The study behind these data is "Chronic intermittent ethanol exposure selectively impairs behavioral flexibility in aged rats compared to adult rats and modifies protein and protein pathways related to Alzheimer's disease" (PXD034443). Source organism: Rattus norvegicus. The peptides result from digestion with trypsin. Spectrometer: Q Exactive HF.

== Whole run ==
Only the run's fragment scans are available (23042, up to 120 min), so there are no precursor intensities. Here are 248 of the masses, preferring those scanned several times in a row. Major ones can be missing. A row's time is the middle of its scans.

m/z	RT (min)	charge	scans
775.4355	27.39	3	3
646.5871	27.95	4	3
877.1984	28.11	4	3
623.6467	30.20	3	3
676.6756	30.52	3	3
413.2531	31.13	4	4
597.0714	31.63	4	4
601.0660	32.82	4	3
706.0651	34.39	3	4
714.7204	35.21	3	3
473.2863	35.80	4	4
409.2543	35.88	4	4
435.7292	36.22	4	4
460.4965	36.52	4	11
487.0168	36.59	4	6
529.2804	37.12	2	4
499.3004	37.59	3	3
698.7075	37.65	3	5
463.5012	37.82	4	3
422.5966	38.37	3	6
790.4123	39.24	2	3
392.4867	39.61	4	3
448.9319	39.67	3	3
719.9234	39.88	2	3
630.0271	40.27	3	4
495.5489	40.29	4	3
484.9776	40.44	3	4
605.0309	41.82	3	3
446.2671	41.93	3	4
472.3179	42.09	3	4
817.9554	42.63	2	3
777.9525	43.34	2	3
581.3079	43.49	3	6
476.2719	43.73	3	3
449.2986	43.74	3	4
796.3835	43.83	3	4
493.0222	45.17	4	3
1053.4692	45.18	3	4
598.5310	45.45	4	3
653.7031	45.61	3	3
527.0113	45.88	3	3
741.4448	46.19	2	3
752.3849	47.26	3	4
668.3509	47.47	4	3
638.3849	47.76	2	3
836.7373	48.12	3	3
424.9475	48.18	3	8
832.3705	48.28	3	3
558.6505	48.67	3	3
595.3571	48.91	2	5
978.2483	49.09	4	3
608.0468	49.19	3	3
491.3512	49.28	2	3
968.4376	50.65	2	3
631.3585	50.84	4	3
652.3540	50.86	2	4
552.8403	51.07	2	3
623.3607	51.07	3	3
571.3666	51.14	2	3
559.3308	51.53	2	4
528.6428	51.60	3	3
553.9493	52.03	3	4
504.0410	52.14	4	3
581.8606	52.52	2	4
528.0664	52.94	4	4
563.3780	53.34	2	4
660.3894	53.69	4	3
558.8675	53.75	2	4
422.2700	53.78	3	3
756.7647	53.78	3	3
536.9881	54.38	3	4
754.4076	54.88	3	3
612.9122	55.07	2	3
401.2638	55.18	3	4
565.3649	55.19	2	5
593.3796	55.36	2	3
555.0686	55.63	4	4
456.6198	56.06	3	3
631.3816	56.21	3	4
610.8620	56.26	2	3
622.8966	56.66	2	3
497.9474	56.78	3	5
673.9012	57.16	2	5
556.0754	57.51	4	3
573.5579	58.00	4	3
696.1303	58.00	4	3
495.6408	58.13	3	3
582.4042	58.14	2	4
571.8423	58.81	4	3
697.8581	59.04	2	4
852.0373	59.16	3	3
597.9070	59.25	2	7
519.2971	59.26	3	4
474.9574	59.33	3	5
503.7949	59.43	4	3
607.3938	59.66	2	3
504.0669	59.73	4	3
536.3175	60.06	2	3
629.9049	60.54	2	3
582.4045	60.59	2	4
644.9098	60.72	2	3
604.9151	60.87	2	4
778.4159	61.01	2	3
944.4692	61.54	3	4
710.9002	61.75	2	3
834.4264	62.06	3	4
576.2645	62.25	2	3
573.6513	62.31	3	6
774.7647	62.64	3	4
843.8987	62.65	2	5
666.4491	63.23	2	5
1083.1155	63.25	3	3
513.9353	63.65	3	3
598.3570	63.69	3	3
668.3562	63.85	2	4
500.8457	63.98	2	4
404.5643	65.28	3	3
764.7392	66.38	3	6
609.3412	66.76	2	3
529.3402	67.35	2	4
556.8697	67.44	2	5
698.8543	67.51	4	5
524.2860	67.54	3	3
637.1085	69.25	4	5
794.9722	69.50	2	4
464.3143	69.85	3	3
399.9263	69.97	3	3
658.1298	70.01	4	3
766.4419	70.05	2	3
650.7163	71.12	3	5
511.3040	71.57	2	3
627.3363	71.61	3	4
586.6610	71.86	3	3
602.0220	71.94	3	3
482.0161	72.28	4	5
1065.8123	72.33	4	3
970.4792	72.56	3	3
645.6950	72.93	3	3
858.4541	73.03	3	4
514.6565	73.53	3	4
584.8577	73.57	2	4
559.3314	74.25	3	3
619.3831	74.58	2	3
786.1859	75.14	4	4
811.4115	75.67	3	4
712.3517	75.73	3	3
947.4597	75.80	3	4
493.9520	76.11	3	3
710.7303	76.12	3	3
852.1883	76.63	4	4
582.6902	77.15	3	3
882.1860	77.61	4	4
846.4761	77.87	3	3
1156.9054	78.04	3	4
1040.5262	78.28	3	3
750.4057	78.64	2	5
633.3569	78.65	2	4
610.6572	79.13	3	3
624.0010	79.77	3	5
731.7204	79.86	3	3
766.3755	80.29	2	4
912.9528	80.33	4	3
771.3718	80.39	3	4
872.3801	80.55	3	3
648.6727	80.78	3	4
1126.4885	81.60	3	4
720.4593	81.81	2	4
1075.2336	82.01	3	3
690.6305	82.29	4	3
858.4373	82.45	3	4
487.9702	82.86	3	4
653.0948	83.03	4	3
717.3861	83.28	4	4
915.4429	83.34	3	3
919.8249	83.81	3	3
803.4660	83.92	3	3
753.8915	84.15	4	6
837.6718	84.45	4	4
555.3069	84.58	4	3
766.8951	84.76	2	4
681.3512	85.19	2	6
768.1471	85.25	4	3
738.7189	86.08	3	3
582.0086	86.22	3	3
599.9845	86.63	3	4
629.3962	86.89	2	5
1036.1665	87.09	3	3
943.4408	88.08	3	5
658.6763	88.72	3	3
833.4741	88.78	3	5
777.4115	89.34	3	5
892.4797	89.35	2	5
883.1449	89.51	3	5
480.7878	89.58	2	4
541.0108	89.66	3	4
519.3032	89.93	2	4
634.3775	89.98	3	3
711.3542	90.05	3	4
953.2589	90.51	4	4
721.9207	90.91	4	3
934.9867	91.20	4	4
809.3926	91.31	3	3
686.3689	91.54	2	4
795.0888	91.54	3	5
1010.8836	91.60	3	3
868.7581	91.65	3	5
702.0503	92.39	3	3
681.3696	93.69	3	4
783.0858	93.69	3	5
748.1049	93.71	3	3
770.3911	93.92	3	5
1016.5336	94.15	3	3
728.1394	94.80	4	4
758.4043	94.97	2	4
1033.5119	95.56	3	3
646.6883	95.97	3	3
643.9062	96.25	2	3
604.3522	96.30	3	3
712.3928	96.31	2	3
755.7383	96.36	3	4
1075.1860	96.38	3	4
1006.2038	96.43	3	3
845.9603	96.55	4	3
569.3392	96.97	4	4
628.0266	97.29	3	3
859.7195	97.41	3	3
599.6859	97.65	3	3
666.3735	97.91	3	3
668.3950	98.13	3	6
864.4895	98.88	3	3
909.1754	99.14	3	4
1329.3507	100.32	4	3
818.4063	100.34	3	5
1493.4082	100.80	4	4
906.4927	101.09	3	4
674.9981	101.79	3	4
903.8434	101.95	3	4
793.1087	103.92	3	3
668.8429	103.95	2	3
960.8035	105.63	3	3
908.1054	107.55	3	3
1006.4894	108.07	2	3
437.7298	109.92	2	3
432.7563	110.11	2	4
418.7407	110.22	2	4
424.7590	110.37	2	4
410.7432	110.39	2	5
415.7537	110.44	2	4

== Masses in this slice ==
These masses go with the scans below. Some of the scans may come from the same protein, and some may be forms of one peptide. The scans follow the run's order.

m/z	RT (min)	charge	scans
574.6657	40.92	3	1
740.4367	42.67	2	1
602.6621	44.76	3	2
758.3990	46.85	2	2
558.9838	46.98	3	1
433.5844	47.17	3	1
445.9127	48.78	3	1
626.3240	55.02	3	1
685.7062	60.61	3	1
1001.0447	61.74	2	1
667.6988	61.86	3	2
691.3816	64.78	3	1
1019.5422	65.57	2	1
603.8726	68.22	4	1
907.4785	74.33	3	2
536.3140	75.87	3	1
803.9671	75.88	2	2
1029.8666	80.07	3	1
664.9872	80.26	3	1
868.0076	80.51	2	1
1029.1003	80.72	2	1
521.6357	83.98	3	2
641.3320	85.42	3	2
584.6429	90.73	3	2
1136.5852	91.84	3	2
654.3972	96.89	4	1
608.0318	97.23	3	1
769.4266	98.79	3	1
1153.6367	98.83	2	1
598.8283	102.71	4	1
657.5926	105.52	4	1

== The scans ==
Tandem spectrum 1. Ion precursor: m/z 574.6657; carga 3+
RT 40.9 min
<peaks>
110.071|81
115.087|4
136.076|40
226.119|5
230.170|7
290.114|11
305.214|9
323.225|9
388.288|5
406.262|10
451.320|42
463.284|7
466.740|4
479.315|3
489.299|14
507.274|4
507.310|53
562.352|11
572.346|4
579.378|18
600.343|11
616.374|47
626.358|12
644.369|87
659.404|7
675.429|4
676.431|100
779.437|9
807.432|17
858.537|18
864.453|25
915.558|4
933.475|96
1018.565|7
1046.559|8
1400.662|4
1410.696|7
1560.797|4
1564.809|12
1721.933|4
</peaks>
Matched peaks:
451.320  y1+ +K(tmtpro)
579.378  y2+ +Q
676.431  y3+ +P
858.537  y5+ +S(-h2o)L
915.558  y6+ +G
406.262  b1+ +(tmtpro)-T
507.310  b2+ +T
644.369  b3+ +H
807.432  b4+ +Y
864.453  b5+ +G
933.475  b6+ +S(-h2o)
1046.559  b7+ +L
562.352  y2-NH3+
659.404  y3-NH3+
489.299  b2-H2O+
626.358  b3-H2O+
479.315  a2+
616.374  a3+
779.437  a4+
1018.565  a7+
226.119  internal-PQ
290.114  internal-YGS(-h2o)
110.071  imm(H)
136.076  imm(Y)
305.214  cleaved tag
Leading candidate: (tmtpro)-TTHYGS(-h2o)LPQK(tmtpro)
Confidence: 90%
Source protein: Myelin basic protein (Mbp, P02688)

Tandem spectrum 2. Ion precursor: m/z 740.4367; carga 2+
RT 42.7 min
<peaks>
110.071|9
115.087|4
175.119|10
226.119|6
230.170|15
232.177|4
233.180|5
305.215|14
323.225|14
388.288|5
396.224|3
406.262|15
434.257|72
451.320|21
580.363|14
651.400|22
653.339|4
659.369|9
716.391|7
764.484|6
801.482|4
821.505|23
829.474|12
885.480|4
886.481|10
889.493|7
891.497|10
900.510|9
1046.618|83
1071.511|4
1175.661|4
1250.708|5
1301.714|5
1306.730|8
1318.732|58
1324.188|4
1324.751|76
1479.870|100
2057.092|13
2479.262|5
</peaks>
Matched peaks:
451.320  y1+ +K(tmtpro)
580.363  y2+ +E
651.400  y3+ +A
764.484  y4+ +L
821.505  y5+ +G
1046.618  y7+ +PQ
434.257  b1+ +(tmtpro)-E
659.369  b3+ +PQ
716.391  b4+ +G
829.474  b5+ +L
900.510  b6+ +A
406.262  a1+
801.482  a5+
1479.870  parent+
226.119  internal-PQ
396.224  internal-PQGL
305.215  cleaved tag
Leading candidate: (tmtpro)-EPQGLAEK(tmtpro)
Confidence: 99%
Source protein: WD repeat-containing protein 41 (Wdr41, B2RYI7)

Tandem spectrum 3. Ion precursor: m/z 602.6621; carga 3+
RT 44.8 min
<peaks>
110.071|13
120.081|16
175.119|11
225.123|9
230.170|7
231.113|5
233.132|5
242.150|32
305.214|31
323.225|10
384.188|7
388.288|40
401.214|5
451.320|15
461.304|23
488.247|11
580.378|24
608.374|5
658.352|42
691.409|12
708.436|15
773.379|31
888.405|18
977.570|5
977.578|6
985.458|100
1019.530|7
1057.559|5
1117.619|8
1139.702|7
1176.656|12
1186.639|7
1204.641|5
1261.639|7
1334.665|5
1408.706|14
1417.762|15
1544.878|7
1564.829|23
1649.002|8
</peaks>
Matched peaks:
175.119  y1+ +R
401.214  y3+ +PE
488.247  y4+ +S
658.352  y6+ +GI
773.379  y7+ +D
888.405  y8+ +D
985.458  y9+ +P
1417.762  y10+ +K(tmtpro)
1564.829  y11+ +F
242.150  b2+ +IQ
384.188  y3-NH3+
225.123  b2-NH3+
580.378  internal-FK(tmtpro)
708.436  internal-QFK(tmtpro)
120.081  imm(F)
305.214  cleaved tag
Leading candidate: IQFK(tmtpro)PDDGISPER
Confidence: 99%
Source protein: Far upstream element binding protein 3 (Fubp3, G3V829)

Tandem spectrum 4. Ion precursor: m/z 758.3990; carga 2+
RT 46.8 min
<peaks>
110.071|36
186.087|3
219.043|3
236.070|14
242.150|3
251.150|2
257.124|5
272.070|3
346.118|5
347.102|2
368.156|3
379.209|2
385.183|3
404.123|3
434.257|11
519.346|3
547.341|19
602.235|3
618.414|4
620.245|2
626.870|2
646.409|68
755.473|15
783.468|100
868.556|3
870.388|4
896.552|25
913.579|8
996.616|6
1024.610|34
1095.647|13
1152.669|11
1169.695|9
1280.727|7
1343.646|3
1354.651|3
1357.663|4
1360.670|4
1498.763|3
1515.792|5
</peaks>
Matched peaks:
236.070  y2+ +C(cam)G
620.245  y6+
870.388  y8+ +HI
434.257  b1+ +(tmtpro)-E
547.341  b2+ +I
646.409  b3+ +V
783.468  b4+ +H
896.552  b5+ +I
1024.610  b6+ +Q
1095.647  b7+ +A
1152.669  b8+ +G
1280.727  b9+ +Q
346.118  y3-H2O+
347.102  y3-NH3+
404.123  y4-NH3+
519.346  a2+
618.414  a3+
755.473  a4+
868.556  a5+
996.616  a6+
1515.792  parent+
186.087  internal-GQ
242.150  internal-IQ
251.150  internal-HI
257.124  internal-QAG
379.209  internal-HIQ
385.183  internal-QAGQ
110.071  imm(H)
Leading candidate: (tmtpro)-EIVHIQAGQC(cam)G
Confidence: 50%
Close rivals: (tmtpro)-EIVHLQAGQC(cam)G (prob. 50%)
The I/L forms fit the peaks equally well.
Source protein: Tubulin beta-5 chain (Tubb5, P69897) (or a close relative)

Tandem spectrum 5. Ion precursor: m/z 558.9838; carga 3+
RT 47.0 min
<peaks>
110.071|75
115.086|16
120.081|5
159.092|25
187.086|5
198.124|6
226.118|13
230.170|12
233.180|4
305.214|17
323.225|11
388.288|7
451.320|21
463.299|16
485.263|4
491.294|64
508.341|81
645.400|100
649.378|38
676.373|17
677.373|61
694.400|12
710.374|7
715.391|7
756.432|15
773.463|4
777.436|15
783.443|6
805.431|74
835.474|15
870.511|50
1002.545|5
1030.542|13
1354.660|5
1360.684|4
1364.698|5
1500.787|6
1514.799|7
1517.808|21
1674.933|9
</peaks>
Matched peaks:
451.320  y1+ +K(tmtpro)
508.341  y2+ +G
645.400  y3+ +H
773.463  y4+ +Q
870.511  y5+ +P
491.294  b1+ +(tmtpro)-W
677.373  b2+ +W
805.431  b3+ +Q
1030.542  b5+ +PQ
756.432  y4-NH3+
463.299  a1+
649.378  a2+
777.436  a3+
1002.545  a5+
1674.933  parent+
198.124  internal-QP-CO
226.118  internal-QP
110.071  imm(H)
159.092  imm(W)
305.214  cleaved tag
Leading candidate: (tmtpro)-WWQPQHGK(tmtpro)
Confidence: 99%
Source protein: Reelin (Reln, P58751)

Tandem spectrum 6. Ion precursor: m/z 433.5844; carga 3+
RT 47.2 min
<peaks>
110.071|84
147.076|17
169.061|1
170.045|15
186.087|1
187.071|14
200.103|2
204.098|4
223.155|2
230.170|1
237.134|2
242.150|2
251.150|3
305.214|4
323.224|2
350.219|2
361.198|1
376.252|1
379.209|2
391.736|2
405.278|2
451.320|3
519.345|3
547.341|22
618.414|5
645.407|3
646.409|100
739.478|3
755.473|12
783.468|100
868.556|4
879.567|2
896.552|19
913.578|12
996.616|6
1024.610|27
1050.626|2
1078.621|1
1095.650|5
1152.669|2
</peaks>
Matched peaks:
147.076  y1+ +Q
204.098  y2+ +G
547.341  b2+ +(tmtpro)-EI
646.409  b3+ +V
783.468  b4+ +H
896.552  b5+ +I
1024.610  b6+ +Q
1095.650  b7+ +A
1152.669  b8+ +G
186.087  y2-H2O+
187.071  y2-NH3+
1078.621  b7-NH3+
519.345  a2+
618.414  a3+
755.473  a4+
868.556  a5+
996.616  a6+
200.103  internal-QA
223.155  internal-HI-CO
237.134  internal-VH
242.150  internal-IQ
251.150  internal-HI
350.219  internal-IVH
379.209  internal-HIQ
110.071  imm(H)
305.214  cleaved tag
Leading candidate: (tmtpro)-EIVHIQAGQ
Confidence: 50%
Close rivals: (tmtpro)-EIVHLQAGQ (prob. 50%)
The I/L forms fit the peaks equally well.
Source protein: Tubulin beta-5 chain (Tubb5, P69897) (or a close relative)

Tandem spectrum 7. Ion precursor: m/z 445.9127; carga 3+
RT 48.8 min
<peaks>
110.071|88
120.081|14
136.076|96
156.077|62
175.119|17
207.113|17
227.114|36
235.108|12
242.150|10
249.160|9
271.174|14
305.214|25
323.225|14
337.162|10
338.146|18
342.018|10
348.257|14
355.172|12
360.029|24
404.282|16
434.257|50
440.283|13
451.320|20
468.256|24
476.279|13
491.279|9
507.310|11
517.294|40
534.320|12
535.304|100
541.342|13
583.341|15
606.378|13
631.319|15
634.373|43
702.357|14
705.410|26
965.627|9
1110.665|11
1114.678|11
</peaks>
Matched peaks:
156.077  y1+ +H
227.114  y2+ +A
355.172  y3+ +Q
468.256  y4+ +L
631.319  y5+ +Y
702.357  y6+ +A
434.257  b1+ +(tmtpro)-E
535.304  b2+ +T
634.373  b3+ +V
705.410  b4+ +A
337.162  y3-H2O+
338.146  y3-NH3+
517.294  b2-H2O+
507.310  a2+
606.378  a3+
207.113  internal-AY-CO
235.108  internal-AY
242.150  internal-LQ
110.071  imm(H)
136.076  imm(Y)
305.214  cleaved tag
Leading candidate: (tmtpro)-ETVAYLQAH
Confidence: 99%
Source protein: Rho GTPase activating protein 1 (Arhgap1, A0A0G2JYR5)

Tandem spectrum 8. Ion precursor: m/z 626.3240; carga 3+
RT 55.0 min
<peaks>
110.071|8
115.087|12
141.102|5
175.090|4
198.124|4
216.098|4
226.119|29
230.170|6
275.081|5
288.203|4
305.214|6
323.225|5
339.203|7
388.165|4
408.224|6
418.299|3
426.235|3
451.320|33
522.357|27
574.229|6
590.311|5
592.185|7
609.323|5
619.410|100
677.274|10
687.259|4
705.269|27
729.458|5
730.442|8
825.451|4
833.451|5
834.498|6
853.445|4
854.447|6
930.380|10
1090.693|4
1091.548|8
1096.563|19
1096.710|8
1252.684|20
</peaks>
Matched peaks:
451.320  y1+ +K(tmtpro)
522.357  y2+ +A
619.410  y3+ +P
834.498  y5+ +SQ
592.185  b6+
705.269  b7+ +L
930.380  b9+ +PQ
729.458  y4-H2O+
730.442  y4-NH3+
687.259  b7-H2O+
175.090  a2+
677.274  a7+
198.124  internal-PQ-CO
216.098  internal-SQ
226.119  internal-PQ
275.081  internal-C(cam)GG
339.203  internal-LPQ
388.165  internal-C(cam)GGL
426.235  internal-PQIS
305.214  cleaved tag
Leading candidate: MADC(cam)GGLPQISQPAK(tmtpro)
Confidence: 99%
Source protein: Protein NDRG1 (Ndrg1, Q6JE36)

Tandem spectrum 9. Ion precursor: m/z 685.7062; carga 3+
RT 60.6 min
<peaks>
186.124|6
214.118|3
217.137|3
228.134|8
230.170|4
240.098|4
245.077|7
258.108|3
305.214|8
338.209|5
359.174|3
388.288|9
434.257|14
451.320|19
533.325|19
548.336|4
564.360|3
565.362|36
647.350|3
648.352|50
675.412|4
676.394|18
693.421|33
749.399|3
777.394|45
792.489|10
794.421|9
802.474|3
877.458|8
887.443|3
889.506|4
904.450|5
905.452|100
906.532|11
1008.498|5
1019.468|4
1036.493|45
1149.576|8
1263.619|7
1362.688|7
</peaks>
Matched peaks:
451.320  y1+ +K(tmtpro)
565.362  y2+ +N
693.421  y3+ +Q
792.489  y4+ +V
906.532  y5+ +N
434.257  b1+ +(tmtpro)-E
533.325  b2+ +V
648.352  b3+ +D
777.394  b4+ +E
905.452  b5+ +Q
1036.493  b6+ +M
1149.576  b7+ +L
1263.619  b8+ +N
1362.688  b9+ +V
548.336  y2-NH3+
675.412  y3-H2O+
676.394  y3-NH3+
889.506  y5-NH3+
887.443  b5-H2O+
1019.468  b6-NH3+
749.399  a4+
877.458  a5+
1008.498  a6+
186.124  internal-NV-CO
214.118  internal-NV
228.134  internal-LN
240.098  internal-EQ-H2O
245.077  internal-DE
258.108  internal-EQ
359.174  internal-MLN
305.214  cleaved tag
Leading candidate: (tmtpro)-EVDEQMLNVQNK(tmtpro)
Confidence: 99%
Source protein: Tubulin beta-5 chain (Tubb5, P69897) (or a close relative)

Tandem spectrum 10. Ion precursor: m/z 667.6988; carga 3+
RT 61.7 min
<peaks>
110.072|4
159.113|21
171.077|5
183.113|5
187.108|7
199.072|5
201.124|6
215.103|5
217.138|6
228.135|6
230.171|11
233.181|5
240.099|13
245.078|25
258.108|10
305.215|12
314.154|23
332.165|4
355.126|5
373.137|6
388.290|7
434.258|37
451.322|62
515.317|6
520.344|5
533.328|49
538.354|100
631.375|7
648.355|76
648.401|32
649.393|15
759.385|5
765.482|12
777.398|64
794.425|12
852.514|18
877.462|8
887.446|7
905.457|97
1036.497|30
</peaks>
Matched peaks:
451.322  y1+ +K(tmtpro)
538.354  y2+ +S
765.482  y4+ +VQ
852.514  y5+ +S
434.258  b1+ +(tmtpro)-E
533.328  b2+ +V
648.355  b3+ +D
777.398  b4+ +E
905.457  b5+ +Q
1036.497  b6+ +M
520.344  y2-H2O+
648.401  y3-H2O+
649.393  y3-NH3+
515.317  b2-H2O+
759.385  b4-H2O+
887.446  b5-H2O+
877.462  a5+
159.113  internal-SV-CO
183.113  internal-LS-H2O
187.108  internal-SV
201.124  internal-LS
215.103  internal-VD
228.135  internal-VQ
240.099  internal-EQ-H2O
245.078  internal-DE
258.108  internal-EQ
314.154  internal-MLS-H2O
332.165  internal-MLS
355.126  internal-DEQ-H2O
373.137  internal-DEQ
305.215  cleaved tag
Leading candidate: (tmtpro)-EVDEQMLSVQSK(tmtpro)
Confidence: 99%
Source protein: a variant or close relative of Tubulin beta-5 chain (Tubb5, P69897)

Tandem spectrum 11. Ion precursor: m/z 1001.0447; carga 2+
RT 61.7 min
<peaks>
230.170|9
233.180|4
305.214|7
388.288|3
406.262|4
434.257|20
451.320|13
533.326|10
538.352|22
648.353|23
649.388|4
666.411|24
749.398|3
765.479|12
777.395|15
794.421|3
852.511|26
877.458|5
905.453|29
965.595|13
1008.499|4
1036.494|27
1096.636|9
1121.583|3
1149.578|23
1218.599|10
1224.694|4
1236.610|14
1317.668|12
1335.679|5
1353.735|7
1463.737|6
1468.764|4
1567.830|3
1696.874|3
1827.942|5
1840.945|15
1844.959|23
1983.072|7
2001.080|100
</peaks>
Same neutral mass as scan 10, at another charge and at about the same time. Recurring here: that scan's b3+, b4+, b5+, b6+, y1+, y2+, y4+ and y5+.
Matched peaks:
451.320  y1+ +K(tmtpro)
538.352  y2+ +S
666.411  y3+ +Q
765.479  y4+ +V
852.511  y5+ +S
965.595  y6+ +L
1096.636  y7+ +M
1224.694  y8+ +Q
1353.735  y9+ +E
1468.764  y10+ +D
1567.830  y11+ +V
434.257  b1+ +(tmtpro)-E
533.326  b2+ +V
648.353  b3+ +D
777.395  b4+ +E
905.453  b5+ +Q
1036.494  b6+ +M
1149.578  b7+ +L
1236.610  b8+ +S
1335.679  b9+ +V
1463.737  b10+ +Q
649.388  y3-NH3+
1218.599  b8-H2O+
1317.668  b9-H2O+
406.262  a1+
749.398  a4+
877.458  a5+
1008.499  a6+
1121.583  a7+
2001.080  parent+
305.214  cleaved tag
Leading candidate: (tmtpro)-EVDEQMLSVQSK(tmtpro)
Confidence: 99%
Source protein: a variant or close relative of Tubulin beta-5 chain (Tubb5, P69897)

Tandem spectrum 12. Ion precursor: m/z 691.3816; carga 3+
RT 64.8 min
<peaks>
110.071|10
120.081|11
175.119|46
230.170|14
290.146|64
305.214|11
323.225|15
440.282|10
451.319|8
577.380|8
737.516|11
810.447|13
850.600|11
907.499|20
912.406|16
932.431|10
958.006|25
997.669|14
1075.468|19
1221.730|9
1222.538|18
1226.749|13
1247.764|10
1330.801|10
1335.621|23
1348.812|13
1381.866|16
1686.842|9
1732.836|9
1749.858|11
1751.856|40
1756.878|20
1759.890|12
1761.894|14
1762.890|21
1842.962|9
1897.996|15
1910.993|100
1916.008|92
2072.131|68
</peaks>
Matched peaks:
175.119  y1+ +R
290.146  y2+ +D
912.406  y8+
1075.468  y9+ +Y
1222.538  y10+ +F
1335.621  y11+ +L
737.516  b1+ +(tmtpro)-K(tmtpro)
850.600  b2+ +L
997.669  b3+ +F
1247.764  b5+ +YS
1348.812  b6+ +T
1330.801  b6-H2O+
2072.131  parent+
120.081  imm(F)
305.214  cleaved tag
Leading candidate: (tmtpro)-K(tmtpro)LFYSTFATDDR
Confidence: 99%
Source protein: Enoyl-CoA hydratase, mitochondrial (Echs1, P14604)

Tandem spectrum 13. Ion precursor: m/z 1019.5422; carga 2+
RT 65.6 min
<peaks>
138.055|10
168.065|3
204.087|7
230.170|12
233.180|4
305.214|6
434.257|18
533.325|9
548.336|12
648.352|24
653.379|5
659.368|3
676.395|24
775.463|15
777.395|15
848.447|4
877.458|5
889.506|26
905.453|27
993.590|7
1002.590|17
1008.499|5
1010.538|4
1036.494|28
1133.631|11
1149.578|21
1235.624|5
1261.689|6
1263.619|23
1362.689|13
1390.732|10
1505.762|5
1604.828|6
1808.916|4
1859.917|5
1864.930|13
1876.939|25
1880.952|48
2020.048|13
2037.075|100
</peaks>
Against scan 9, the neutral mass is about 17.03 Da lighter. The peaks in common include scan 9's b2+, b3+, b4+, b5+, b6+, b7+, b8+ and b9+. Shifted by that mass: scan 9's y2+ to 548.336, y3+ to 676.395, y4+ to 775.463, y5+ to 889.506.
Matched peaks:
548.336  y2+ +N(-nh3)K(tmtpro)
676.395  y3+ +Q
775.463  y4+ +V
889.506  y5+ +N
1002.590  y6+ +L
1133.631  y7+ +M
1261.689  y8+ +Q
1390.732  y9+ +E
1505.762  y10+ +D
1604.828  y11+ +V
434.257  b1+ +(tmtpro)-E
533.325  b2+ +V
648.352  b3+ +D
777.395  b4+ +E
905.453  b5+ +Q
1036.494  b6+ +M
1149.578  b7+ +L
1263.619  b8+ +N
1362.689  b9+ +V
659.368  y3-NH3+
877.458  a5+
1008.499  a6+
1235.624  a8+
1010.538  parent-H2O++
305.214  cleaved tag
Leading candidate: (tmtpro)-EVDEQMLNVQN(-nh3)K(tmtpro)
Confidence: 75%
Source protein: Tubulin beta-5 chain (Tubb5, P69897) (or a close relative), if the peptide is right

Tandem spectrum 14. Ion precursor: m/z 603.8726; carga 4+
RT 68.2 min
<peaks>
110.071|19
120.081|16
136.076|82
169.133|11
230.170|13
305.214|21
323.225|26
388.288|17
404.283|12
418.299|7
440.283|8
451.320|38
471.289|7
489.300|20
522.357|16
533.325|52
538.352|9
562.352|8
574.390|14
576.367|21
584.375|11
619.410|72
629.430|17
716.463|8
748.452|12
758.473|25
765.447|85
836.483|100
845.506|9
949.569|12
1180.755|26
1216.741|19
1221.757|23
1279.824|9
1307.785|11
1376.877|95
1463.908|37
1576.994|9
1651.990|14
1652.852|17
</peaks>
Matched peaks:
451.320  y1+ +K(tmtpro)
522.357  y2+ +A
619.410  y3+ +P
748.452  y4+ +E
1180.755  y5+ +K(tmtpro)
1279.824  y6+ +V
1376.877  y7+ +P
1463.908  y8+ +S
1576.994  y9+ +L
489.300  b2+ +(tmtpro)-PS
765.447  b4+ +LY
836.483  b5+ +A
949.569  b6+ +L
471.289  b2-H2O+
584.375  b3-H2O+
574.390  a3+
562.352  internal-K(tmtpro)E
629.430  internal-PVK(tmtpro)
716.463  internal-SPVK(tmtpro)
758.473  internal-PVK(tmtpro)E
136.076  imm(Y)
305.214  cleaved tag
Leading candidate: (tmtpro)-PSLYALSPVK(tmtpro)EPAK(tmtpro)
Confidence: 99%
Source protein: Synaptopodin (Synpo, Q9Z327)

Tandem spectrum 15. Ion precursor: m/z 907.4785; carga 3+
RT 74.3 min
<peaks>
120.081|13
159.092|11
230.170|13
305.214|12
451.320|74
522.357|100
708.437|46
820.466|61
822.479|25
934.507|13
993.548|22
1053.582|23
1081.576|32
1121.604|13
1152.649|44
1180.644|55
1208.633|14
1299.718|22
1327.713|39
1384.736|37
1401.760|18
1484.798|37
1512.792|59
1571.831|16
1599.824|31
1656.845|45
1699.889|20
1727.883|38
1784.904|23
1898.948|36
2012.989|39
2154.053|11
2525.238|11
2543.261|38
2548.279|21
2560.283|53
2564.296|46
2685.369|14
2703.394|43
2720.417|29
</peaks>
Matched peaks:
451.320  y1+ +K(tmtpro)
522.357  y2+ +A
708.437  y3+ +W
822.479  y4+ +N
993.548  y6+ +GN
1121.604  y8+ +GA
1208.633  y9+ +S
820.466  b4+
934.507  b5+ +N
1081.576  b6+ +F
1180.644  b7+ +V
1327.713  b8+ +F
1384.736  b9+ +G
1512.792  b10+ +Q
1599.824  b11+ +S
1656.845  b12+ +G
1727.883  b13+ +A
1784.904  b14+ +G
1898.948  b15+ +N
2012.989  b16+ +N
1053.582  a6+
1152.649  a7+
1299.718  a8+
1484.798  a10+
1571.831  a11+
1699.889  a13+
2720.417  parent+
120.081  imm(F)
159.092  imm(W)
305.214  cleaved tag
Leading candidate: (tmtpro)-FRPDNFVFGQSGAGNNWAK(tmtpro)
Confidence: 99%
Source protein: Tubulin beta-5 chain (Tubb5, P69897) (or a close relative)

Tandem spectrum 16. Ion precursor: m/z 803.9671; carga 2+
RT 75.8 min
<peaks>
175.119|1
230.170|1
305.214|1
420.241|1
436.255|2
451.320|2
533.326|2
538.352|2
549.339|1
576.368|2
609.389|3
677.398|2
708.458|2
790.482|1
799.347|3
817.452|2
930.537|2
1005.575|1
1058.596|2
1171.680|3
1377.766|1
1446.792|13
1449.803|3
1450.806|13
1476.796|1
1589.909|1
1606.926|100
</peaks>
Matched peaks:
175.119  y1+ +R
817.452  y9+
930.537  y10+ +L
1058.596  y11+ +Q
1171.680  y12+ +L
436.255  b1+ +(tmtpro)-M
549.339  b2+ +L
677.398  b3+ +Q
790.482  b4+ +L
1005.575  b7+ +GGT
1606.926  parent+
305.214  cleaved tag
Leading candidate: (tmtpro)-MLQLGGTVIGSAR
Confidence: 90%
Source protein: ATP-dependent 6-phosphofructokinase, muscle type (Pfkm, P47858)

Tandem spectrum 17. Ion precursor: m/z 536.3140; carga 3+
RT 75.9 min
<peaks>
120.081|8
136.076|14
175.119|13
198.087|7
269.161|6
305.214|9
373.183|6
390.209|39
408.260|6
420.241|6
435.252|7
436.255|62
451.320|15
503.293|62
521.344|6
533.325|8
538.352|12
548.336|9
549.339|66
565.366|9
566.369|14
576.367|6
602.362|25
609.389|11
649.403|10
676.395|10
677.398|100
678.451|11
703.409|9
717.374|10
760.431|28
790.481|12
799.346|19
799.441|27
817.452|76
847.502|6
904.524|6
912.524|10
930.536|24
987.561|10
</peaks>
The same neutral mass as scan 16, at another charge and at about the same time. Recurring here: scan 16's b1+, b2+, b3+, b4+, y1+, y9+ and y10+.
Matched peaks:
175.119  y1+ +R
390.209  y4+ +GSA
503.293  y5+ +I
602.362  y6+ +V
703.409  y7+ +T
760.431  y8+ +G
817.452  y9+ +G
930.536  y10+ +L
436.255  b1+ +(tmtpro)-M
549.339  b2+ +L
677.398  b3+ +Q
790.481  b4+ +L
847.502  b5+ +G
904.524  b6+ +G
373.183  y4-NH3+
799.441  y9-H2O+
912.524  y10-H2O+
987.561  b7-H2O+
408.260  a1+
521.344  a2+
649.403  a3+
305.214  cleaved tag
Leading candidate: (tmtpro)-MLQLGGTVIGSAR
Confidence: 99%
Source protein: ATP-dependent 6-phosphofructokinase, muscle type (Pfkm, P47858)

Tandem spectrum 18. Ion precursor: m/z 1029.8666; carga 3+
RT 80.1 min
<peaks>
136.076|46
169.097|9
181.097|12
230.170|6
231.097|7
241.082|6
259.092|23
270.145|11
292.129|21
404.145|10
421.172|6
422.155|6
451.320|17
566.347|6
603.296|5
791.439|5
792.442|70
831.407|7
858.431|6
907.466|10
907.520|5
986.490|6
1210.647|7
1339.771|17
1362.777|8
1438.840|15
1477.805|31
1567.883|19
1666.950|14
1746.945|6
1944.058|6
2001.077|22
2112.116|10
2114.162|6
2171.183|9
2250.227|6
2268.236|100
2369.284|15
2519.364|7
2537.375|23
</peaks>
Matched peaks:
451.320  y1+ +K(tmtpro)
566.347  y2+ +D
792.442  y4+ +PE
907.466  y5+ +D
1339.771  y6+ +K(tmtpro)
1438.840  y7+ +V
1567.883  y8+ +E
1666.950  y9+ +V
907.520  y10++ +F
259.092  b2+ +EE
422.155  b3+ +Y
241.082  b2-H2O+
404.145  b3-H2O+
231.097  a2+
169.097  internal-PA
270.145  internal-PAT
292.129  internal-YQ
421.172  internal-EYQ
603.296  internal-PGLGMF
136.076  imm(Y)
Leading candidate: EEYQPATPGLGMFVEVK(tmtpro)DPEDK(tmtpro)
Confidence: 99%
Source protein: Transmembrane emp24 domain-containing protein 9 (Tmed9, Q5I0E7)

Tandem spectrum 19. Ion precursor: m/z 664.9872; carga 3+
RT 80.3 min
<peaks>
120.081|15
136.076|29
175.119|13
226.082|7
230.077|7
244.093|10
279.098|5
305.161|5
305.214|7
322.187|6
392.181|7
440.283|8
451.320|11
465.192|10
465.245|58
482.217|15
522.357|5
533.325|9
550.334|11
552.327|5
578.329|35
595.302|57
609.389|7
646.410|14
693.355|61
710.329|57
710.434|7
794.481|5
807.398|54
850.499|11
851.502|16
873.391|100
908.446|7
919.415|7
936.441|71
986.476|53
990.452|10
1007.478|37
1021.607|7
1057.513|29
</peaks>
Matched peaks:
175.119  y1+ +R
322.187  y2+ +F
482.217  y3+ +C(cam)
595.302  y4+ +I
710.329  y5+ +D
873.391  y6+ +Y
986.476  y7+ +L
1057.513  y8+ +A
465.245  b1+ +(tmtpro)-C(cam)
578.329  b2+ +I
693.355  b3+ +D
807.398  b4+ +N
936.441  b5+ +E
1007.478  b6+ +A
305.161  y2-NH3+
465.192  y3-NH3+
919.415  b5-NH3+
990.452  b6-NH3+
550.334  a2+
908.446  a5+
226.082  internal-NE-H2O
230.077  internal-DN
244.093  internal-NE
279.098  internal-YD
392.181  internal-LYD
120.081  imm(F)
136.076  imm(Y)
305.214  cleaved tag
Leading candidate: (tmtpro)-C(cam)IDNEALYDIC(cam)FR
Confidence: 99%
Source protein: Tubulin beta-5 chain (Tubb5, P69897) (or a close relative)

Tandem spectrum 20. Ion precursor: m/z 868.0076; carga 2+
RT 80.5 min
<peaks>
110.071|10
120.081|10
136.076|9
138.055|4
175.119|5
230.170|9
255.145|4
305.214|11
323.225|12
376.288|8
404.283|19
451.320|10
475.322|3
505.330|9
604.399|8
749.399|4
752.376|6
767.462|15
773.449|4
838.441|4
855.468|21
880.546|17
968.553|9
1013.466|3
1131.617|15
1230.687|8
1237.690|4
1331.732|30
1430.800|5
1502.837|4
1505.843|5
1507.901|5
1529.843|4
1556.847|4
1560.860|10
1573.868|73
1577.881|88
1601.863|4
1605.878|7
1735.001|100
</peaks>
Matched peaks:
175.119  y1+ +R
855.468  y8+
968.553  y9+ +L
1131.617  y10+ +Y
1230.687  y11+ +V
1331.732  y12+ +T
404.283  b1+ +(tmtpro)-V
505.330  b2+ +T
604.399  b3+ +V
767.462  b4+ +Y
880.546  b5+ +L
255.145  y2-NH3+
838.441  y8-NH3+
376.288  a1+
1735.001  parent+
136.076  imm(Y)
305.214  cleaved tag
Leading candidate: (tmtpro)-VTVYLPLATNSPR
Confidence: 99%
Source protein: Reelin (Reln, P58751)

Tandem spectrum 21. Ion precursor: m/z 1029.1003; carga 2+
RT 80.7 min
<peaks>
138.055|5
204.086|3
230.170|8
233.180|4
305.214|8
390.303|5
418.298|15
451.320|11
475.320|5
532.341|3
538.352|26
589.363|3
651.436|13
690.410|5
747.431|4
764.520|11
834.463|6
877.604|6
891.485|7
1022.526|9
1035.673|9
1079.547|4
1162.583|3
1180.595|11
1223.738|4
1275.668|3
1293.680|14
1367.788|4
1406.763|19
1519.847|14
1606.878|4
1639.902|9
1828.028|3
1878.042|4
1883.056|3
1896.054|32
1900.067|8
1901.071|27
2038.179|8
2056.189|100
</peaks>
Matched peaks:
451.320  y1+ +K(tmtpro)
538.352  y2+ +S
651.436  y3+ +I
764.520  y4+ +L
877.604  y5+ +L
1035.673  y7+ +GT
1223.738  y9+ +GM
1367.788  y11+ +GS
1639.902  y15+
418.298  b1+ +(tmtpro)-L
475.320  b2+ +G
532.341  b3+ +G
589.363  b4+ +G
690.410  b5+ +T
747.431  b6+ +G
834.463  b7+ +S
891.485  b8+ +G
1022.526  b9+ +M
1079.547  b10+ +G
1180.595  b11+ +T
1293.680  b12+ +L
1406.763  b13+ +L
1519.847  b14+ +I
1606.878  b15+ +S
1162.583  b11-H2O+
1275.668  b12-H2O+
390.303  a1+
305.214  cleaved tag
Leading candidate: (tmtpro)-LGGGTGSGMGTLLISK(tmtpro)
Confidence: 99%
Source protein: Tubulin beta-5 chain (Tubb5, P69897) (or a close relative)

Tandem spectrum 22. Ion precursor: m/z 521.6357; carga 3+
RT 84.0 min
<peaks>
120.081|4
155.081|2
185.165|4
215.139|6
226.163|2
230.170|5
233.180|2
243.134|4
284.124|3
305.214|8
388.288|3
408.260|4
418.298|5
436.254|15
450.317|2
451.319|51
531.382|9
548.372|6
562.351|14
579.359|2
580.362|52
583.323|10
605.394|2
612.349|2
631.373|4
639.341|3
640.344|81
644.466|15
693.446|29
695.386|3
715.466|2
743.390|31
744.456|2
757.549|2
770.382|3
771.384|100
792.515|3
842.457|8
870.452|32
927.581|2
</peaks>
Matched peaks:
451.319  y1+ +K(tmtpro)
226.163  y1++
580.362  y2+ +E
693.446  y3+ +L
792.515  y4+ +V
436.254  b1+ +(tmtpro)-M
583.323  b2+ +F
640.344  b3+ +G
771.384  b4+ +M
870.452  b5+ +V
562.351  y2-H2O+
408.260  a1+
612.349  a3+
743.390  a4+
842.457  a5+
215.139  internal-LE-CO
243.134  internal-LE
120.081  imm(F)
305.214  cleaved tag
Leading candidate: (tmtpro)-MFGMVLEK(tmtpro)
Confidence: 99%
Source protein: Exportin-2 (Cse1l, D3ZPR0)

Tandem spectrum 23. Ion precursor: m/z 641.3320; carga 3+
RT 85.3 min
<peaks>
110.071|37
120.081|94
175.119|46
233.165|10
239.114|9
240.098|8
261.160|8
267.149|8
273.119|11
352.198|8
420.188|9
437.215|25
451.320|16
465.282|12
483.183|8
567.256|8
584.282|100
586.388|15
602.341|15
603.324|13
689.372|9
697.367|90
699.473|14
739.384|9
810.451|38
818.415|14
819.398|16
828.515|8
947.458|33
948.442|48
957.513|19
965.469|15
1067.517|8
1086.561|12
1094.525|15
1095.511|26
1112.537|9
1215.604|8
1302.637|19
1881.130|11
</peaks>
Matched peaks:
175.119  y1+ +R
437.215  y3+ +FD
584.282  y4+ +F
697.367  y5+ +I
810.451  y6+ +L
957.513  y7+ +F
1086.561  y8+ +E
1215.604  y9+ +E
1302.637  y10+ +S
965.469  b8+
1112.537  b9+ +F
273.119  y2-NH3+
420.188  y3-NH3+
567.256  y4-NH3+
239.114  b2-H2O+
240.098  b2-NH3+
352.198  b3-H2O+
465.282  b4-H2O+
602.341  b5-H2O+
603.324  b5-NH3+
689.372  b6-H2O+
818.415  b7-H2O+
819.398  b7-NH3+
947.458  b8-H2O+
948.442  b8-NH3+
1094.525  b9-H2O+
1095.511  b9-NH3+
233.165  internal-FL-CO
261.160  internal-FL
483.183  internal-HSEE
110.071  imm(H)
120.081  imm(F)
Leading candidate: QQILHSEEFLIFFDR
Confidence: 99%
Source protein: Cytoplasmic dynein 1 intermediate chain 1 (Dync1i1, Q63100)

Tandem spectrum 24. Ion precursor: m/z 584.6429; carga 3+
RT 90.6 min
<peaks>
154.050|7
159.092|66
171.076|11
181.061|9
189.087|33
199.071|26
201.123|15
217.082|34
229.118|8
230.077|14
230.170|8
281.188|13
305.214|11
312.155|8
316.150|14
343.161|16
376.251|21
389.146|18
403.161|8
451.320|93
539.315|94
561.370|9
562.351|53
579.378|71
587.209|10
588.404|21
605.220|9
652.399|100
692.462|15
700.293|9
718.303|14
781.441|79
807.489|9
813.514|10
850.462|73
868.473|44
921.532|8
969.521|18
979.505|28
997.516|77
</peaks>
Matched peaks:
451.320  y1+ +K(tmtpro)
579.378  y2+ +Q
692.462  y3+ +L
807.489  y4+ +D
921.532  y5+ +N
217.082  b2+ +SE
403.161  b3+ +W
605.220  b5+ +SD
718.303  b6+ +L
561.370  y2-H2O+
562.351  y2-NH3+
199.071  b2-H2O+
587.209  b5-H2O+
700.293  b6-H2O+
189.087  a2+
316.150  internal-SDL
343.161  internal-LND
389.146  internal-WSD
159.092  imm(W)
305.214  cleaved tag
Leading candidate: SEWSDLLNDLQK(tmtpro)
Confidence: 99%
Source protein: ATP-dependent 6-phosphofructokinase, muscle type (Pfkm, P47858)

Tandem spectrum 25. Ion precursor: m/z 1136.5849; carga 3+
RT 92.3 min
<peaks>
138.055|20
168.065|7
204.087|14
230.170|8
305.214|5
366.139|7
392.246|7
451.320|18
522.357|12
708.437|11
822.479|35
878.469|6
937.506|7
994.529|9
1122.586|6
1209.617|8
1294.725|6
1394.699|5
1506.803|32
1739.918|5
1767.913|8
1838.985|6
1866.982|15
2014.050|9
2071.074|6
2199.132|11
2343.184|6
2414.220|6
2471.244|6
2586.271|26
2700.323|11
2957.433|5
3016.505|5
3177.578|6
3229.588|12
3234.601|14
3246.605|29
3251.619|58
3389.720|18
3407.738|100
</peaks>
Relative to scan 15, this peptide measures about 687.32 Da heavier. Recurring here: scan 15's y1+, y2+, y3+ and y4+. Shifted by that mass: that scan's b15+ to 2586.271 (b22+ here), b16+ to 2700.323 (b23+ here).
Matched peaks:
451.320  y1+ +K(tmtpro)
522.357  y2+ +A
708.437  y3+ +W
822.479  y4+ +N
937.506  y5+ +N(deam)
994.529  y6+ +G
1122.586  y8+ +GA
1209.617  y9+ +S
1394.699  y11+ +GQ
3016.505  y25+
392.246  b1+ +(tmtpro)-S
878.469  b6+
1294.725  b9+ +IFR
1506.803  b11+ +PD
1767.913  b13+ +NF
1866.982  b14+ +V
2014.050  b15+ +F
2071.074  b16+ +G
2199.132  b17+ +Q
2343.184  b19+ +SG
2414.220  b20+ +A
2471.244  b21+ +G
2586.271  b22+ +N(deam)
2700.323  b23+ +N
2957.433  b25+ +WA
1739.918  a13+
1838.985  a14+
3407.738  parent+
305.214  cleaved tag
Leading candidate: (tmtpro)-SGPFGQIFRPDNFVFGQSGAGN(deam)NWAK(tmtpro)
Confidence: 98%
Source protein: Tubulin beta-5 chain (Tubb5, P69897) (or a close relative)

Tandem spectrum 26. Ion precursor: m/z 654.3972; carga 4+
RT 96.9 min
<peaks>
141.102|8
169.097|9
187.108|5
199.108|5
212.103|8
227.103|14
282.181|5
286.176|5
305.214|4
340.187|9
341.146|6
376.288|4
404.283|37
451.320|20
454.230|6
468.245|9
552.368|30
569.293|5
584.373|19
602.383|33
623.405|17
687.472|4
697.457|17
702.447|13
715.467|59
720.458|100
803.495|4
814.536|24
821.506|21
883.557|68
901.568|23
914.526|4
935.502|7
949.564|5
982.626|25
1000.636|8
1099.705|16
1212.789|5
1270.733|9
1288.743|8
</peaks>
Matched peaks:
451.320  y1+ +K(tmtpro)
552.368  y2+ +T
623.405  y3+ +A
720.458  y4+ +P
821.506  y5+ +T
949.564  y6+ +Q
1288.743  y9+ +PEL
404.283  b1+ +(tmtpro)-V
602.383  b3+ +PT
715.467  b4+ +L
814.536  b5+ +V
901.568  b6+ +S
1000.636  b7+ +V
1099.705  b8+ +V
1212.789  b9+ +I
702.447  y4-H2O+
803.495  y5-H2O+
1270.733  y9-H2O+
584.373  b3-H2O+
697.457  b4-H2O+
883.557  b6-H2O+
982.626  b7-H2O+
376.288  a1+
687.472  a4+
141.102  internal-PA-CO
169.097  internal-PA
187.108  internal-VS
199.108  internal-PT
212.103  internal-NP
227.103  internal-PE
286.176  internal-VSV
340.187  internal-PEL
341.146  internal-NPE
454.230  internal-INPE
468.245  internal-PELQ
569.293  internal-PELQT
305.214  cleaved tag
Leading candidate: (tmtpro)-VPTLVSVVINPELQTPATK(tmtpro)
Confidence: 99%
Source protein: Reelin (Reln, P58751)

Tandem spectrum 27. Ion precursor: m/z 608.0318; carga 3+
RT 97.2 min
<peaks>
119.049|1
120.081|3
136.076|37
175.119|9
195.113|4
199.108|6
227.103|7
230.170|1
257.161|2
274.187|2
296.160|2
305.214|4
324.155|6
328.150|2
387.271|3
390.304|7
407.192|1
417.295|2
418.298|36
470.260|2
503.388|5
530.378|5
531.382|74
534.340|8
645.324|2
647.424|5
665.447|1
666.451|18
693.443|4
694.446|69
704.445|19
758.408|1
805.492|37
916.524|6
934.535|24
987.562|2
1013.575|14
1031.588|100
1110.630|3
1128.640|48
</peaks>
Matched peaks:
175.119  y1+ +R
274.187  y2+ +V
387.271  y3+ +L
534.340  y4+ +F
647.424  y5+ +L
704.445  y6+ +G
805.492  y7+ +T
934.535  y8+ +E
1031.588  y9+ +P
1128.640  y10+ +P
418.298  b1+ +(tmtpro)-L
531.382  b2+ +L
694.446  b3+ +Y
257.161  y2-NH3+
916.524  y8-H2O+
1013.575  y9-H2O+
1110.630  y10-H2O+
390.304  a1+
503.388  a2+
666.451  a3+
195.113  internal-PP
199.108  internal-PE-CO
227.103  internal-PE
324.155  internal-PPE
328.150  internal-PET
645.324  internal-PETGLF
120.081  imm(F)
136.076  imm(Y)
305.214  cleaved tag
Leading candidate: (tmtpro)-LLYPPETGLFLVR
Confidence: 99%
Source protein: Tyrosine-protein kinase CSK (Csk, P32577)

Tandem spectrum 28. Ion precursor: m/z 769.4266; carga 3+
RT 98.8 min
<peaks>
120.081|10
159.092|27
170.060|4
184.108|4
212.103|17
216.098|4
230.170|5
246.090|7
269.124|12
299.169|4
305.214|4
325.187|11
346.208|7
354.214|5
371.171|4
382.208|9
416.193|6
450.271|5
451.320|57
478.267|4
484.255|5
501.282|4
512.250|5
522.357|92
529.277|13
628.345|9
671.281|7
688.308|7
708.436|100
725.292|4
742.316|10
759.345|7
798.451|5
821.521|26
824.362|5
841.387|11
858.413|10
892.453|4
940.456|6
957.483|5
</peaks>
Matched peaks:
451.320  y1+ +K(tmtpro)
522.357  y2+ +A
708.436  y3+ +W
821.521  y4+ +L
246.090  b2+ +MN
688.308  b6+
759.345  b7+ +A
858.413  b8+ +V
957.483  b9+ +V
346.208  y3-NH3++
671.281  b6-NH3+
742.316  b7-NH3+
841.387  b8-NH3+
940.456  b9-NH3+
184.108  internal-PN-CO
212.103  internal-PN
216.098  internal-NT
269.124  internal-GPN
299.169  internal-NLA
325.187  internal-PNL
382.208  internal-GPNL
416.193  internal-FGPN
120.081  imm(F)
159.092  imm(W)
305.214  cleaved tag
Leading candidate: MNNTNLAVVFGPNLLWAK(tmtpro)
Confidence: 99%
Source protein: Rho GTPase activating protein 1 (Arhgap1, A0A0G2JYR5)

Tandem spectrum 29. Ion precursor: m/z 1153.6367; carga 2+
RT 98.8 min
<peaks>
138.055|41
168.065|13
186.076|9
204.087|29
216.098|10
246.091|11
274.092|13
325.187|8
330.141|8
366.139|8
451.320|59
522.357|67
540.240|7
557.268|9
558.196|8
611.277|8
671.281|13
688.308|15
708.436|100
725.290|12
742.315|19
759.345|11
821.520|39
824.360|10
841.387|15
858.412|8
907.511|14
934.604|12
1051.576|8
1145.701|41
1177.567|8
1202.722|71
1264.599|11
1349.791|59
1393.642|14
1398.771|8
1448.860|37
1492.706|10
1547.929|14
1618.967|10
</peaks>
The same neutral mass as scan 28, in a different charge state and at about the same time. Recurring here: scan 28's b2+, b6+, b7+, b8+, y1+, y2+, y3+ and y4+.
Matched peaks:
451.320  y1+ +K(tmtpro)
522.357  y2+ +A
708.436  y3+ +W
821.520  y4+ +L
934.604  y5+ +L
1145.701  y7+ +PN
1202.722  y8+ +G
1349.791  y9+ +F
1448.860  y10+ +V
1547.929  y11+ +V
1618.967  y12+ +A
246.091  b2+ +MN
688.308  b6+
759.345  b7+ +A
858.412  b8+ +V
558.196  b5-NH3+
671.281  b6-NH3+
742.315  b7-NH3+
841.387  b8-NH3+
216.098  internal-NT
325.187  internal-PNL
330.141  internal-NNT
Leading candidate: MNNTNLAVVFGPNLLWAK(tmtpro)
Confidence: 99%
Source protein: Rho GTPase activating protein 1 (Arhgap1, A0A0G2JYR5)

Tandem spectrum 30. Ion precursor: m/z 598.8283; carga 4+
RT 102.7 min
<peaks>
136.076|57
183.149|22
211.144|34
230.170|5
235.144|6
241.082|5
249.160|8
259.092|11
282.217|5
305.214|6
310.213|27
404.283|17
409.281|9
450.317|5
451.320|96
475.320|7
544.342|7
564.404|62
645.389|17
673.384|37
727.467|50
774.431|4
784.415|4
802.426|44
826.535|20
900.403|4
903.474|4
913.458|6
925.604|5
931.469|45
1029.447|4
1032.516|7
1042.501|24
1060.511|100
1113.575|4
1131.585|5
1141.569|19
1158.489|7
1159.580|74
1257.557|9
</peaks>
Matched peaks:
451.320  y1+ +K(tmtpro)
564.404  y2+ +L
727.467  y3+ +Y
826.535  y4+ +V
925.604  y5+ +V
404.283  b1+ +(tmtpro)-V
475.320  b2+ +A
900.403  b5+ +S(ph)EE
1029.447  b6+ +E
1158.489  b7+ +E
1257.557  b8+ +V
544.342  b3-H3PO4+
673.384  b4-H3PO4+
802.426  b5-H3PO4+
931.469  b6-H3PO4+
1060.511  b7-H3PO4+
1159.580  b8-H3PO4+
183.149  internal-PL-CO
211.144  internal-PL
241.082  internal-EE-H2O
259.092  internal-EE
310.213  internal-VPL
409.281  internal-VPLV
136.076  imm(Y)
305.214  cleaved tag
Leading candidate: (tmtpro)-VAS(ph)EEEEVPLVVYLK(tmtpro)
Confidence: 99%
Source protein: Synaptopodin (Synpo, Q9Z327)

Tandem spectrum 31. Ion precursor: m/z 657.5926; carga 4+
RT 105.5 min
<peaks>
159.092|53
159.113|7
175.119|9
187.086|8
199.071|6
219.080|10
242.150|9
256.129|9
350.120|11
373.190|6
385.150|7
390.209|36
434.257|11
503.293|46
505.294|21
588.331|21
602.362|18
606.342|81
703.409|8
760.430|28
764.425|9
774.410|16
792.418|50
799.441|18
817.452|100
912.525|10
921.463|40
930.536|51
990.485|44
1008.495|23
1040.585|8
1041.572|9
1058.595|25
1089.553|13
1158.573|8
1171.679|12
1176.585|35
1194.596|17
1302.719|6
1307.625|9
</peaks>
Against scan 17, the neutral mass is about 1020.42 Da heavier. Recurring here: that scan's y1+, y4+, y5+, y6+, y7+, y8+, y9+ and y10+.
Matched peaks:
175.119  y1+ +R
390.209  y4+ +GSA
503.293  y5+ +I
602.362  y6+ +V
703.409  y7+ +T
760.430  y8+ +G
817.452  y9+ +G
930.536  y10+ +L
1058.595  y11+ +Q
1171.679  y12+ +L
1302.719  y13+ +M
434.257  b1+ +(tmtpro)-E
505.294  b2+ +A
606.342  b3+ +T
792.418  b4+ +W
921.463  b5+ +E
1008.495  b6+ +S
1194.596  b8+ +VS
799.441  y9-H2O+
912.525  y10-H2O+
1040.585  y11-H2O+
1041.572  y11-NH3+
588.331  b3-H2O+
774.410  b4-H2O+
990.485  b6-H2O+
1089.553  b7-H2O+
1176.585  b8-H2O+
1307.625  b9-H2O+
764.425  a4+
219.080  internal-SM
242.150  internal-LQ
350.120  internal-SMM
373.190  internal-MLQ
159.092  imm(W)
Leading candidate: (tmtpro)-EATWESVSMMLQLGGTVIGSAR
Confidence: 99%
Source protein: ATP-dependent 6-phosphofructokinase, muscle type (Pfkm, P47858)

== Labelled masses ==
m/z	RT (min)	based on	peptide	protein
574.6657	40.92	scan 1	(tmtpro)-TTHYGS(-h2o)LPQK(tmtpro)	Mbp
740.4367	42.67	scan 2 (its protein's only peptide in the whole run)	(tmtpro)-EPQGLAEK(tmtpro)	Wdr41 (rests on one peptide)
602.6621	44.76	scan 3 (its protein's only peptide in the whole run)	IQFK(tmtpro)PDDGISPER	Fubp3 (rests on one peptide)
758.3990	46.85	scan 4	(tmtpro)-EIVHIQAGQC(cam)G (I or L uncertain)	Tubb5 (or a close relative)
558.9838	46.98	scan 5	(tmtpro)-WWQPQHGK(tmtpro)	Reln
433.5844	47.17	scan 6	(tmtpro)-EIVHIQAGQ (I or L uncertain)	Tubb5 (or a close relative)
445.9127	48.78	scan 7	(tmtpro)-ETVAYLQAH	Arhgap1
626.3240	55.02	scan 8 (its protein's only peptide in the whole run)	MADC(cam)GGLPQISQPAK(tmtpro)	Ndrg1 (rests on one peptide)
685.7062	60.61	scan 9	(tmtpro)-EVDEQMLNVQNK(tmtpro)	Tubb5 (or a close relative)
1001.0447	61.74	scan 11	(tmtpro)-EVDEQMLSVQSK(tmtpro)	a variant or close relative of Tubb5
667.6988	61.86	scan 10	(tmtpro)-EVDEQMLSVQSK(tmtpro)	a variant or close relative of Tubb5
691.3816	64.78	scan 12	(tmtpro)-K(tmtpro)LFYSTFATDDR	Echs1
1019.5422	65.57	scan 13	(tmtpro)-EVDEQMLNVQN(-nh3)K(tmtpro) (uncertain)	Tubb5 (or a close relative), if the peptide is right
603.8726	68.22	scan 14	(tmtpro)-PSLYALSPVK(tmtpro)EPAK(tmtpro)	Synpo
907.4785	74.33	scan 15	(tmtpro)-FRPDNFVFGQSGAGNNWAK(tmtpro)	Tubb5 (or a close relative)
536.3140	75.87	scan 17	(tmtpro)-MLQLGGTVIGSAR	Pfkm
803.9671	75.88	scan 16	(tmtpro)-MLQLGGTVIGSAR	Pfkm
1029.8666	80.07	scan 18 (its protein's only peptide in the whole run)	EEYQPATPGLGMFVEVK(tmtpro)DPEDK(tmtpro)	Tmed9 (rests on one peptide)
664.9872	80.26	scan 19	(tmtpro)-C(cam)IDNEALYDIC(cam)FR	Tubb5 (or a close relative)
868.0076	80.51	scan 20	(tmtpro)-VTVYLPLATNSPR	Reln
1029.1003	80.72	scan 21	(tmtpro)-LGGGTGSGMGTLLISK(tmtpro)	Tubb5 (or a close relative)
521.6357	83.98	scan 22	(tmtpro)-MFGMVLEK(tmtpro)	Cse1l
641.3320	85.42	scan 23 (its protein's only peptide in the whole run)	QQILHSEEFLIFFDR	Dync1i1 (rests on one peptide)
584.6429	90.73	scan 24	SEWSDLLNDLQK(tmtpro)	Pfkm
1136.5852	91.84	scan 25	(tmtpro)-SGPFGQIFRPDNFVFGQSGAGN(deam)NWAK(tmtpro)	Tubb5 (or a close relative)
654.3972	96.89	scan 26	(tmtpro)-VPTLVSVVINPELQTPATK(tmtpro)	Reln
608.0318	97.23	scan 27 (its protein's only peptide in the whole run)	(tmtpro)-LLYPPETGLFLVR	Csk (rests on one peptide)
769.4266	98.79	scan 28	MNNTNLAVVFGPNLLWAK(tmtpro)	Arhgap1
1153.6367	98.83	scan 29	MNNTNLAVVFGPNLLWAK(tmtpro)	Arhgap1
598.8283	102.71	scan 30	(tmtpro)-VAS(ph)EEEEVPLVVYLK(tmtpro)	Synpo
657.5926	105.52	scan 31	(tmtpro)-EATWESVSMMLQLGGTVIGSAR	Pfkm

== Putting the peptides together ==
- Scans 4, 6, 9, 10, 11, 15, 19, 21 and 25: 8 peptides of Tubulin beta-5 chain (Tubb5, P69897) or of its close relatives. Scan 13 may belong here too.
- Scans 5, 20 and 26: 3 peptides of Reelin (Reln, P58751). These scans cover residues 521-539, 1579-1586 and 1730-1742 of its 3462 residues.
- Scans 7, 28 and 29: 2 peptides of Rho GTPase activating protein 1 (Arhgap1, A0A0G2JYR5). These scans cover residues 361-369 and 483-500 of its 535 residues.
- Scans 14 and 30: 2 peptides of Synaptopodin (Synpo, Q9Z327). These scans cover residues 256-270 and 801-814 of its 931 residues.
- Scans 16, 17, 24 and 31: 3 peptides of ATP-dependent 6-phosphofructokinase, muscle type (Pfkm, P47858). These scans cover residues 67-88 and 130-141 of its 780 residues.